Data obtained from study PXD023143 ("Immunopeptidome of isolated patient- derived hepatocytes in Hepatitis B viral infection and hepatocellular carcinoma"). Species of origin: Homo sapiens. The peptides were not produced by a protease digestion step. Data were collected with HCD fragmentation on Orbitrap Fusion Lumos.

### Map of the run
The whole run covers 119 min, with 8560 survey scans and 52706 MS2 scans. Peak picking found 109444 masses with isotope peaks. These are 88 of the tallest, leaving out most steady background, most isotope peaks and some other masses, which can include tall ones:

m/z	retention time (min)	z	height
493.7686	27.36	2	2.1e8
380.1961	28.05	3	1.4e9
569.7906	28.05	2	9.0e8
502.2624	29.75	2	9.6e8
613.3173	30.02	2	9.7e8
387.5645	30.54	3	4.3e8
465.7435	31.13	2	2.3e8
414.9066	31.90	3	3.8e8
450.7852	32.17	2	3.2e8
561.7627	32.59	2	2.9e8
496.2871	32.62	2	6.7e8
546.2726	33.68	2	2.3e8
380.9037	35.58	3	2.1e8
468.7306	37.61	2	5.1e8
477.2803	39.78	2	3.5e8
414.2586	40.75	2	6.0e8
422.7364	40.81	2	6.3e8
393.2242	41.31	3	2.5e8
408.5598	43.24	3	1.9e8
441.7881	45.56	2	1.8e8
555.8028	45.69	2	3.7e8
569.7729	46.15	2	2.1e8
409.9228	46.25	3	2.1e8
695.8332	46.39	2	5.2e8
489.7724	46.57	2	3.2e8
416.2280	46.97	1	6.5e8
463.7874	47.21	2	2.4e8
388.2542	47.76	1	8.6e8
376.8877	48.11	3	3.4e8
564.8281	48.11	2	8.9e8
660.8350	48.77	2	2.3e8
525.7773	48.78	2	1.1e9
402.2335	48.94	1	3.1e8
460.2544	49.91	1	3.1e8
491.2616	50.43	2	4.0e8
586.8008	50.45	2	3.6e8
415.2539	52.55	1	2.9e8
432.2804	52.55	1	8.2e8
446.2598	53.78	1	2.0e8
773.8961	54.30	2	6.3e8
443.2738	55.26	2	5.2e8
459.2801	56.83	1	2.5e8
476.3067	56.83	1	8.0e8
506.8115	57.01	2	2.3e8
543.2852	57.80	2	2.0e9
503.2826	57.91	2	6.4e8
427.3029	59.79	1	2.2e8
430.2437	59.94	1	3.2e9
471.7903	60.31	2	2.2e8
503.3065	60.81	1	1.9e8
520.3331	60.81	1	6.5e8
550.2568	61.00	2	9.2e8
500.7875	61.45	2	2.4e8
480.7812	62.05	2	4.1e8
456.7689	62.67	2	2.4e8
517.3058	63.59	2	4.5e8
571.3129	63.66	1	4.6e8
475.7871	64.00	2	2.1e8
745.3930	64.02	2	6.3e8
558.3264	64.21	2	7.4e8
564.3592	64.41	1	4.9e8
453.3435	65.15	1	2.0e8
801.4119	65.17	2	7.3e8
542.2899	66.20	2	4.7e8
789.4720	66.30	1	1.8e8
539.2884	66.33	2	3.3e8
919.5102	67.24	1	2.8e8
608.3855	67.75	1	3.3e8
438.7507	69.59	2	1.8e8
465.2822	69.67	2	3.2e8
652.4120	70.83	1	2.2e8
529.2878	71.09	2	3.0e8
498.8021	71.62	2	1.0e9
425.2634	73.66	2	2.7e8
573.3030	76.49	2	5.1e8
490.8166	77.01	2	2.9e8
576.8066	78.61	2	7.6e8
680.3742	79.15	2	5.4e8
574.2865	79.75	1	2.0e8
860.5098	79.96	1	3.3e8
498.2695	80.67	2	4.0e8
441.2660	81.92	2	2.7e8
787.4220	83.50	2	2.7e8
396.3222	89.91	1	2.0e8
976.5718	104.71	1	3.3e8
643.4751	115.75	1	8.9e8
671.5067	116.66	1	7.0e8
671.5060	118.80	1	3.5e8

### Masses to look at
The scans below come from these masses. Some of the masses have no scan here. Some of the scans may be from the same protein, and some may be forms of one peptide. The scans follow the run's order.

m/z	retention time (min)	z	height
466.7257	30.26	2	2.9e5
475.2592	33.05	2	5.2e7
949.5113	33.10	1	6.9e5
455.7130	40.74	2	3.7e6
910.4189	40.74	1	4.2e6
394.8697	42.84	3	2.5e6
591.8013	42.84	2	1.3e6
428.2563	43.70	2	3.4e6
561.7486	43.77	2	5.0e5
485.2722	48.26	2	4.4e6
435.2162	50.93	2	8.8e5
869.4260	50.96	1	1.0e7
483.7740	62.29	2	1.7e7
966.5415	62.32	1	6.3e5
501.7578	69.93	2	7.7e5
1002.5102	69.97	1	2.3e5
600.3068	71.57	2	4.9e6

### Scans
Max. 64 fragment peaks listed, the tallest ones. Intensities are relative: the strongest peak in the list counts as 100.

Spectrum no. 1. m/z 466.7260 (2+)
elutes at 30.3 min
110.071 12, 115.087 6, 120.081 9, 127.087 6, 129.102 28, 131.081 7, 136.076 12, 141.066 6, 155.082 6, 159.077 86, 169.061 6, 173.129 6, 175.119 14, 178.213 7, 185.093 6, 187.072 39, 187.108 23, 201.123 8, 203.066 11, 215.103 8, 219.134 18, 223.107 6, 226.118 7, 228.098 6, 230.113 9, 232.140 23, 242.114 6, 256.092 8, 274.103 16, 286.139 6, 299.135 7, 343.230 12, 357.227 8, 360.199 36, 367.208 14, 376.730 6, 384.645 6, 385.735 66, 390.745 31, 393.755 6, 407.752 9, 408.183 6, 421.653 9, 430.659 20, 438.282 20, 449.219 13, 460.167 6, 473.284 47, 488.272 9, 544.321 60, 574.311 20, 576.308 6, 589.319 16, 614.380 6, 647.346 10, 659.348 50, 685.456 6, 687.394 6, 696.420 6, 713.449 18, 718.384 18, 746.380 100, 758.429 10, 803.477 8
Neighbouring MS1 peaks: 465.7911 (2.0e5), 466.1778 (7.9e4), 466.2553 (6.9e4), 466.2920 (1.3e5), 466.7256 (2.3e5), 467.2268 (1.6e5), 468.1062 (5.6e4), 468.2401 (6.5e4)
Ion assignments:
a2: 159.08
b2-H2O: 169.06
y1: 175.12
b2: 187.07
int. SD: 203.07
y2: 232.14
b3-H2O: 256.09
b3: 274.10
y3: 360.20
b5: 460.17
y4: 473.28
y5: 544.32
y6: 659.35
y7: 746.38
Proposed peptides:
1. DASDALQGR [99%]
From: Zinc finger protein 671 (ZNF671, Q8TAW3)

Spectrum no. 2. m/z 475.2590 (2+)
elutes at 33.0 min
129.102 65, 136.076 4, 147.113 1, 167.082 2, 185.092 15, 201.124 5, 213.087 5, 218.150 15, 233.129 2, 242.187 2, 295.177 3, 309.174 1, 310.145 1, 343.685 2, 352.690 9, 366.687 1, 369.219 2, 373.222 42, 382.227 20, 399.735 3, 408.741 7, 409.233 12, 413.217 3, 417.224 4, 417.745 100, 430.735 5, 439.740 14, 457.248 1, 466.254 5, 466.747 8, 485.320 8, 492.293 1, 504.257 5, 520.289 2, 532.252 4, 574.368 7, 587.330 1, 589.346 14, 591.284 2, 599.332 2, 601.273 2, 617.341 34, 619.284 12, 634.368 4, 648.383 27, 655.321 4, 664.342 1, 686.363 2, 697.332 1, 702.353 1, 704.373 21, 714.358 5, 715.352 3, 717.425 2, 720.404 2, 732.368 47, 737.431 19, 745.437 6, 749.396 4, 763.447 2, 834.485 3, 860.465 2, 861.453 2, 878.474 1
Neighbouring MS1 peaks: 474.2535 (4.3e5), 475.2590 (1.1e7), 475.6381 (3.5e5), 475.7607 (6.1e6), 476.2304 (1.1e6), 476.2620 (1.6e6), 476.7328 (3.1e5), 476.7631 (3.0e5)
Ion assignments:
Y immonium: 136.08
a2: 185.09
y2-NH3: 201.12
b2: 213.09
y2: 218.15
int. LK: 242.19
b5 2+: 310.15
b6 2+: 366.69
y6 2+: 369.22
y7-H2O 2+: 408.74
y7-NH3 2+: 409.23
int. PYR: 417.22
y7 2+: 417.75
b7 2+: 430.74
parent-H2O 2+: 466.25
parent-NH3 2+: 466.75
int. RSLK: 485.32
a4: 504.26
int. YRSL: 520.29
b4: 532.25
y5: 574.37
b5-H2O: 601.27
int. PYRSL: 617.34
b5: 619.28
a6: 704.37
b6-H2O: 714.36
y6-NH3: 720.40
b6: 732.37
y6: 737.43
int. PYRSLK: 745.44
y7: 834.49
b7: 860.47
Proposed peptides:
1. DPYRSLKA [99%]
From: Transcription factor JunB (JUNB, P17275)

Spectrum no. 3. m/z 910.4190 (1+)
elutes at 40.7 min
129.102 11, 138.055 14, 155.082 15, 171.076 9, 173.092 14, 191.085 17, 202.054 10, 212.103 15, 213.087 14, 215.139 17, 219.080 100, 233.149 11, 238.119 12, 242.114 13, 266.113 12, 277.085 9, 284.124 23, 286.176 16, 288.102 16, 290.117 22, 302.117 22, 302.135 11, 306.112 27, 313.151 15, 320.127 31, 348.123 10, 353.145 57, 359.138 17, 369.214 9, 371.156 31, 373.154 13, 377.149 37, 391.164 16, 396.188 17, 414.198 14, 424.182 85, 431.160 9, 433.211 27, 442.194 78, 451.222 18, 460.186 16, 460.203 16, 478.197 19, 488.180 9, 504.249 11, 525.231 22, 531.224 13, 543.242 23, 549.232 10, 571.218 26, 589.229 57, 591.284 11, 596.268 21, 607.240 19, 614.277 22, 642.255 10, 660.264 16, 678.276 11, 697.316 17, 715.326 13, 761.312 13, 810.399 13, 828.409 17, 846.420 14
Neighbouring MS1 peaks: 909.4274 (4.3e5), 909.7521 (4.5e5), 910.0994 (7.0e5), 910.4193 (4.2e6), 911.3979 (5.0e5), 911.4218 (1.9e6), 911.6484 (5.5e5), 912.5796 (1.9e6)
Ion assignments:
y2-H2O: 215.14
y2: 233.15
y3-H2O: 286.18
int. SAM[+15.9949]-H2O: 288.10
int. AM[+15.9949]A: 290.12
int. M[+15.9949]AT-H2O: 302.12
b3: 302.14
int. SAM[+15.9949]: 306.11
int. M[+15.9949]AT: 320.13
b4-H2O: 371.16
int. ASAM[+15.9949]: 377.15
int. AM[+15.9949]AT: 391.16
y4-H2O: 433.21
b5-H2O: 442.19
y4: 451.22
b5: 460.20
y5-H2O: 504.25
b6-CH4SO: 543.24
b6-H2O: 589.23
y6-H2O: 591.28
b6: 607.24
b7-CH4SO: 614.28
b7-H2O: 660.26
b7: 678.28
b8-CH4SO: 715.33
b8-H2O: 761.31
parent-CH4SO: 846.42
Proposed peptides:
1. ETASAM[+15.9949]ATL [99%]
From: Lysine-specific demethylase 5B (KDM5B, Q9UGL1)

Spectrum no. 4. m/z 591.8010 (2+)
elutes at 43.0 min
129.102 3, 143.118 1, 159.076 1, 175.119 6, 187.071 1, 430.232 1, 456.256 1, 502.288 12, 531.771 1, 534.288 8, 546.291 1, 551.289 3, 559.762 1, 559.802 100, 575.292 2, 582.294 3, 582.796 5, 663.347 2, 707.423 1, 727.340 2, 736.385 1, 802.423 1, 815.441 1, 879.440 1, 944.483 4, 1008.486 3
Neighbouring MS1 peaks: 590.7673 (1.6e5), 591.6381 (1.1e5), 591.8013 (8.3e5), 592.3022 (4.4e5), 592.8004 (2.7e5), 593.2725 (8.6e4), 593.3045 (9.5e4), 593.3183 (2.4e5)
Ion assignments:
a2: 159.08
y1: 175.12
b2: 187.07
b4: 456.26
y8-CH4SO 2+: 502.29
y8 2+: 534.29
parent-CH4SO 2+: 559.80
parent-H2O 2+: 582.80
y5-CH4SO: 663.35
y5: 727.34
b7-CH4SO: 815.44
b7: 879.44
b8-CH4SO: 944.48
b8: 1008.49
Proposed peptides:
1. DALRYM[+15.9949]IER [99%]
From: Lysine-specific demethylase 5B (KDM5B, Q9UGL1)

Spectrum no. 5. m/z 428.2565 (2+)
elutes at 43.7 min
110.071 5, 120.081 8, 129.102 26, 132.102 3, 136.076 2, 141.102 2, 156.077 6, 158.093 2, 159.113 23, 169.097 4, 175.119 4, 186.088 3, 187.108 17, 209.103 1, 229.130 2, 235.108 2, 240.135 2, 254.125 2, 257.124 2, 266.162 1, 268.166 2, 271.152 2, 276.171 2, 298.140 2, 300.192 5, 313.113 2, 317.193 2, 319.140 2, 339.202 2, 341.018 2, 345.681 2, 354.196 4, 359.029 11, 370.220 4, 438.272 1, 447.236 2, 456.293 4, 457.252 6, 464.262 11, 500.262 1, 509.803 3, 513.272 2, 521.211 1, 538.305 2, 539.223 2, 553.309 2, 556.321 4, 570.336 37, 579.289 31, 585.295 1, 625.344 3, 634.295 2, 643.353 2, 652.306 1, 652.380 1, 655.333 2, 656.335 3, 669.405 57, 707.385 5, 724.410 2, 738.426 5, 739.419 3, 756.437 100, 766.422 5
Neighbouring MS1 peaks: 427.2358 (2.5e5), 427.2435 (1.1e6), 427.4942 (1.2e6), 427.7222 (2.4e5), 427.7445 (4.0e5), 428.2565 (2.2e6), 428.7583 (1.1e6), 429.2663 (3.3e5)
Ion assignments:
y1: 132.10
a2: 159.11
b2-H2O: 169.10
b2: 187.11
b3-H2O: 268.17
int. NR: 271.15
y3: 300.19
b7-NH3 2+: 354.20
int. VNR: 370.22
y4: 456.29
int. SVNR: 457.25
b5-H2O: 538.31
y5-NH3: 553.31
b5: 556.32
y5: 570.34
y6-NH3: 652.38
y6: 669.41
b7-NH3: 707.39
b7: 724.41
y7-H2O: 738.43
y7: 756.44
Proposed peptides:
1. VSVNRPAL [99%]
From: Cadherin-related family member 5 (CDHR5, Q9HBB8)

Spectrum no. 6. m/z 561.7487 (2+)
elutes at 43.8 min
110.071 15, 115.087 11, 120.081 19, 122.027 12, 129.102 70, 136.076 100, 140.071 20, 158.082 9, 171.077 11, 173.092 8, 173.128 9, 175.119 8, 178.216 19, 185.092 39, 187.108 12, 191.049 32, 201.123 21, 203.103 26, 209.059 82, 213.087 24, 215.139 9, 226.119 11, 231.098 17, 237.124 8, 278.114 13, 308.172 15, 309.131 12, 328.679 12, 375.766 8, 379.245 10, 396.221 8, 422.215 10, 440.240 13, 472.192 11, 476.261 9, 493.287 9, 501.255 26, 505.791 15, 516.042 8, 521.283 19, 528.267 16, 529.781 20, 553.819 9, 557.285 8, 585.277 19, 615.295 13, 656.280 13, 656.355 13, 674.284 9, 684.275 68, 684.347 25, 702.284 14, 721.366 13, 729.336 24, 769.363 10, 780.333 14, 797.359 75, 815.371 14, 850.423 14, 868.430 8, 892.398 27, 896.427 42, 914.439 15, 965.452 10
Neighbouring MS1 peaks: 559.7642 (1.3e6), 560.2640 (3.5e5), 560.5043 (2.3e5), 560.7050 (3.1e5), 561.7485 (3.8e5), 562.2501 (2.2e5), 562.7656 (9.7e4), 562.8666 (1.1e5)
Ion assignments:
H immonium: 110.07
y1: 122.03
Y immonium: 136.08
int. VS: 187.11
y2-H2O: 191.05
a2: 203.10
y2: 209.06
b2-H2O: 213.09
b2: 231.10
int. YN: 278.11
int. GHL: 308.17
int. NGH: 309.13
int. NGHL: 422.22
int. YNGH: 472.19
y6: 615.30
b6-H2O: 684.28
b6: 702.28
y7: 729.34
b7-H2O: 797.36
b7: 815.37
y8: 892.40
b8-H2O: 896.43
b8: 914.44
Proposed peptides:
1. ETYNGHLVSC [99%]
From: U6 snRNA-associated Sm-like protein LSm4 (LSM4, Q9Y4Z0)

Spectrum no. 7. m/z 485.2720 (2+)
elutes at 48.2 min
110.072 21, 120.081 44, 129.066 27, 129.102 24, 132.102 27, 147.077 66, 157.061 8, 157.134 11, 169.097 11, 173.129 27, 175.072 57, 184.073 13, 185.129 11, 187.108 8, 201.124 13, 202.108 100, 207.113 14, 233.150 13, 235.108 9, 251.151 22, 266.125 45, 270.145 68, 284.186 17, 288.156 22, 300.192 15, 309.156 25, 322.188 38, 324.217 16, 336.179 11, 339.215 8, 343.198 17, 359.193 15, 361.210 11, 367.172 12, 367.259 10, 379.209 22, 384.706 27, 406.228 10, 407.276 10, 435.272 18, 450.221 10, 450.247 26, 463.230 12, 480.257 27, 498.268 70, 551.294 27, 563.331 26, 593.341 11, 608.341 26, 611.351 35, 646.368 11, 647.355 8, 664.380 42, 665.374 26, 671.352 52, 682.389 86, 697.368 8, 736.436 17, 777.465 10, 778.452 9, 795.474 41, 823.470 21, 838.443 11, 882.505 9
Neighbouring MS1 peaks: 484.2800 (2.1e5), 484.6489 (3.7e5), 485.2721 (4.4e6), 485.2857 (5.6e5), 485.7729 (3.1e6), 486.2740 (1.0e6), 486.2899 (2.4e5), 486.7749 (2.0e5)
Ion assignments:
H immonium: 110.07
y1: 132.10
a2: 147.08
b2-H2O: 157.06
int. LA-CO: 157.13
int. SL-CO: 173.13
b2: 175.07
int. LA: 185.13
int. SL: 201.12
y2: 233.15
int. IH: 251.15
int. HQ: 266.13
b3-H2O: 270.15
b3: 288.16
int. AIH: 322.19
y3-H2O: 343.20
b4: 359.19
y3: 361.21
int. HQT: 367.17
int. IHQ: 379.21
int. LAIH: 435.27
int. AIHQ: 450.25
y4-H2O: 480.26
y4: 498.27
y5-H2O: 593.34
y5: 611.35
y6-H2O: 664.38
y6: 682.39
y7-H2O: 777.47
y7-NH3: 778.45
y7: 795.47
b8: 838.44
y8: 882.51
Proposed peptides:
1. SSLAIHQTI [99%]
From: Zinc finger protein 160 (ZNF160, Q9HCG1)
Probably mixed in: FSKPPNPAL [z=2] - b2 235.11, y3 300.19, y6 608.34, b6 671.35, y7 736.44, y8 823.47

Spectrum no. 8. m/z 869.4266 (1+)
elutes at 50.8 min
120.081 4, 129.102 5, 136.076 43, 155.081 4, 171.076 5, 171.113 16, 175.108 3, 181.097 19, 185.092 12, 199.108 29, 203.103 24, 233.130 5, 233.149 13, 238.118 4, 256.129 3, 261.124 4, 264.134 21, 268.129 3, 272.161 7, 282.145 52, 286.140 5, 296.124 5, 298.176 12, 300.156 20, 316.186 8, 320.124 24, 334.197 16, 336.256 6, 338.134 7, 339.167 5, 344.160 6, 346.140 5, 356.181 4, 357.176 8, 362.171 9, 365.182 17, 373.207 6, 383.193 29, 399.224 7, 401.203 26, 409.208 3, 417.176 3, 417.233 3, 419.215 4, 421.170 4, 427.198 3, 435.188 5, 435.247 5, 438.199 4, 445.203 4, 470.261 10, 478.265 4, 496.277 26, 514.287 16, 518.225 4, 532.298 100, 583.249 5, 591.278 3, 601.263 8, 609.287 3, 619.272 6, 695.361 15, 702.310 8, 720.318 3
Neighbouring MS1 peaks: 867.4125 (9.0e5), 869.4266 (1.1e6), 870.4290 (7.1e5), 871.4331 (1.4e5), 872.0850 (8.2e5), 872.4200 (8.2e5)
Ion assignments:
Y immonium: 136.08
y2: 233.15
int. PTT-H2O: 282.15
int. PTT: 300.16
y3-H2O: 316.19
y3: 334.20
b3: 338.13
int. YPT-H2O: 344.16
int. YPT: 362.17
int. PTTT: 401.20
b4-H2O: 417.18
y4-H2O: 417.23
b4: 435.19
y4: 435.25
y5-H2O: 514.29
b5-H2O: 518.23
y5: 532.30
b6-H2O: 619.27
y6: 695.36
b7-H2O: 720.32
Proposed peptides:
1. SSYPTTTI [99%]
From: Transcription factor JunB (JUNB, P17275)

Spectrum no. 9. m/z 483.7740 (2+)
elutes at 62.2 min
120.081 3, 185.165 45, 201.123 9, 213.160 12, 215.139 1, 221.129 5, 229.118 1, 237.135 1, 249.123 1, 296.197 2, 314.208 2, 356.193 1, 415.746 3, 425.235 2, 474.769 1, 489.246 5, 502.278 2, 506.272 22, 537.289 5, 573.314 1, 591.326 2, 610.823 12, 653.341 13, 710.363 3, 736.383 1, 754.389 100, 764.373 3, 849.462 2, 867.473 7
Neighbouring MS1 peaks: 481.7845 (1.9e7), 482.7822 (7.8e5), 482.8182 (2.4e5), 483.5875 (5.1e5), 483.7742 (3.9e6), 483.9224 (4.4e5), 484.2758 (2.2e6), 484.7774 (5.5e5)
Ion assignments:
F immonium: 120.08
a2: 185.17
b2: 213.16
int. IT: 215.14
int. TF-CO: 221.13
int. TF: 249.12
b3-H2O: 296.20
b3: 314.21
y7-H2O 2+: 425.24
parent-H2O 2+: 474.77
y4-NH3: 489.25
int. TFPR: 502.28
y4: 506.27
y5: 653.34
y6-H2O: 736.38
y6: 754.39
y7-H2O: 849.46
y7: 867.47
Proposed peptides:
1. VITFPRAY [95%]
From: Lysine-specific demethylase 5B (KDM5B, Q9UGL1) (or a close relative)

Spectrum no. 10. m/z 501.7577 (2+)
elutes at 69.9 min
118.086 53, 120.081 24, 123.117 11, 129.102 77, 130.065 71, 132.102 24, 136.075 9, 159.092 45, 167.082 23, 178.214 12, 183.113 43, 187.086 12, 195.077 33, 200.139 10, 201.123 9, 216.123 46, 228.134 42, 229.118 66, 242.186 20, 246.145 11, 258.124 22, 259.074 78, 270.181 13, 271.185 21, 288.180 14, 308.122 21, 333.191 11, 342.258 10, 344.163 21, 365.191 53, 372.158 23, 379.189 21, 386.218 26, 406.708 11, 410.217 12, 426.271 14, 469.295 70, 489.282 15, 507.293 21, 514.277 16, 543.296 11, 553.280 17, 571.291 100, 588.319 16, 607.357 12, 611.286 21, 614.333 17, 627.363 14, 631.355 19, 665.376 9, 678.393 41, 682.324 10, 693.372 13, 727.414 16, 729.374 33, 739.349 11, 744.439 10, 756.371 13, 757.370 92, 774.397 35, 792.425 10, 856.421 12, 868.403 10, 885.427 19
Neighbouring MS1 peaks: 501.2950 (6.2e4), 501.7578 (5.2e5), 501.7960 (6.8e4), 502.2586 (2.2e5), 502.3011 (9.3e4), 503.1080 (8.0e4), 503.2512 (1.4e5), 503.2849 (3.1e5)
Ion assignments:
y1: 118.09
W immonium: 159.09
b2-CH4SO: 195.08
y2-H2O: 228.13
y2-NH3: 229.12
y2: 246.15
b2: 259.07
a3: 344.16
b3: 372.16
b6 2+: 379.19
int. KAW: 386.22
b5-CH4SO: 507.29
int. KAWQ: 514.28
a5: 543.30
b5-H2O: 553.28
b5: 571.29
y5-NH3: 614.33
y5: 631.36
b6-CH4SO: 693.37
y6-NH3: 727.41
a6: 729.37
y6: 744.44
b6: 757.37
b7-NH3: 868.40
b7: 885.43
Proposed peptides:
1. [-17.0265]-QM[+15.9949]IKAWQV [99%]
From: Modulator of apoptosis 1 (MOAP1, Q96BY2)

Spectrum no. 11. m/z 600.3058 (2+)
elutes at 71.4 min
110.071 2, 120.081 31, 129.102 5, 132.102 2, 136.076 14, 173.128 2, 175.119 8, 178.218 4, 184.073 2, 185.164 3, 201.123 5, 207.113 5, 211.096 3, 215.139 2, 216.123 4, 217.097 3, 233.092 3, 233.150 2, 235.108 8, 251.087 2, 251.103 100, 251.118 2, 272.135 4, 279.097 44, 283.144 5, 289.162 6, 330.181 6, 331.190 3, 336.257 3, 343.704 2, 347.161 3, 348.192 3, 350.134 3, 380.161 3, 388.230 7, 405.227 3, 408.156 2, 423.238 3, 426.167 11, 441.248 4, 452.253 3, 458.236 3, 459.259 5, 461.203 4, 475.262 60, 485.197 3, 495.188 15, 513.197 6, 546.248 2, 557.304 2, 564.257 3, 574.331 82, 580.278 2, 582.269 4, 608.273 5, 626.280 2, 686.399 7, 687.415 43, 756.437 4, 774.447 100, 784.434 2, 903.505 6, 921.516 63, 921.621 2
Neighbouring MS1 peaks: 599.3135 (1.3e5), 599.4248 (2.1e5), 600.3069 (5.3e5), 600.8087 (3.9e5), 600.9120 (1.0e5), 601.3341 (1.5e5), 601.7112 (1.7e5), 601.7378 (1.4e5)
Ion assignments:
F immonium: 120.08
Y immonium: 136.08
int. SL-CO: 173.13
y1: 175.12
int. SL: 201.12
int. FS-CO: 207.11
int. FS-H2O: 217.10
int. FS: 235.11
a2: 251.10
y2-NH3: 272.14
b2: 279.10
y2: 289.16
int. FSL-H2O: 330.18
int. FSL: 348.19
y3: 388.23
b3-H2O: 408.16
b3: 426.17
y8-H2O 2+: 452.25
y4-NH3: 458.24
y4: 475.26
b4-H2O: 495.19
b4: 513.20
y5-NH3: 557.30
y5: 574.33
b5-H2O: 608.27
b5: 626.28
y6: 687.42
y7-H2O: 756.44
y7: 774.45
y8-H2O: 903.51
y8: 921.52
Proposed peptides:
1. DYFSLVSVNR [99%]
From: Cadherin-related family member 5 (CDHR5, Q9HBB8)

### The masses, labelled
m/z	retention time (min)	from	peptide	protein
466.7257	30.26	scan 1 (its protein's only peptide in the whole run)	DASDALQGR	ZNF671 (rests on one peptide)
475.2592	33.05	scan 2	DPYRSLKA	JUNB
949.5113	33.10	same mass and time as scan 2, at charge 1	DPYRSLKA	JUNB
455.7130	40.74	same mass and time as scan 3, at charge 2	ETASAM[+15.9949]ATL	KDM5B
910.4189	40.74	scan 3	ETASAM[+15.9949]ATL	KDM5B
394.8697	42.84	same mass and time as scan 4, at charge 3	DALRYM[+15.9949]IER	KDM5B
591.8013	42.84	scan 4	DALRYM[+15.9949]IER	KDM5B
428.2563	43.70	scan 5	VSVNRPAL	CDHR5
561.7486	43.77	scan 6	ETYNGHLVSC	LSM4
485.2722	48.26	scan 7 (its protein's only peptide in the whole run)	SSLAIHQTI	ZNF160 (rests on one peptide)
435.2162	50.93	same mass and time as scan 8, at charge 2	SSYPTTTI	JUNB
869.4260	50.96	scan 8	SSYPTTTI	JUNB
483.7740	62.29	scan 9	VITFPRAY	KDM5B (or a close relative)
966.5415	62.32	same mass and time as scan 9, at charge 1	VITFPRAY	KDM5B (or a close relative)
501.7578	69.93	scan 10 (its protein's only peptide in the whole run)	[-17.0265]-QM[+15.9949]IKAWQV	MOAP1 (rests on one peptide)
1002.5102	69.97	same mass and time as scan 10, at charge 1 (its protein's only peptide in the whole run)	[-17.0265]-QM[+15.9949]IKAWQV	MOAP1 (rests on one peptide)
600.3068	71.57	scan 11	DYFSLVSVNR	CDHR5

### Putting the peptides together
- Scans 2 and 8: 2 peptides of Transcription factor JunB (JUNB, P17275). These scans cover residues 45-52 and 206-213 of its 347 residues.
- Scans 3, 4 and 9: 3 peptides of Lysine-specific demethylase 5B (KDM5B, Q9UGL1). These scans cover residues 579-586, 1137-1145 and 1250-1258 of its 1544 residues. 1 of the peptides could also come from a close relative.
- Scans 5 and 11: 2 peptides of Cadherin-related family member 5 (CDHR5, Q9HBB8). These scans cover residues 173-185 of its 845 residues.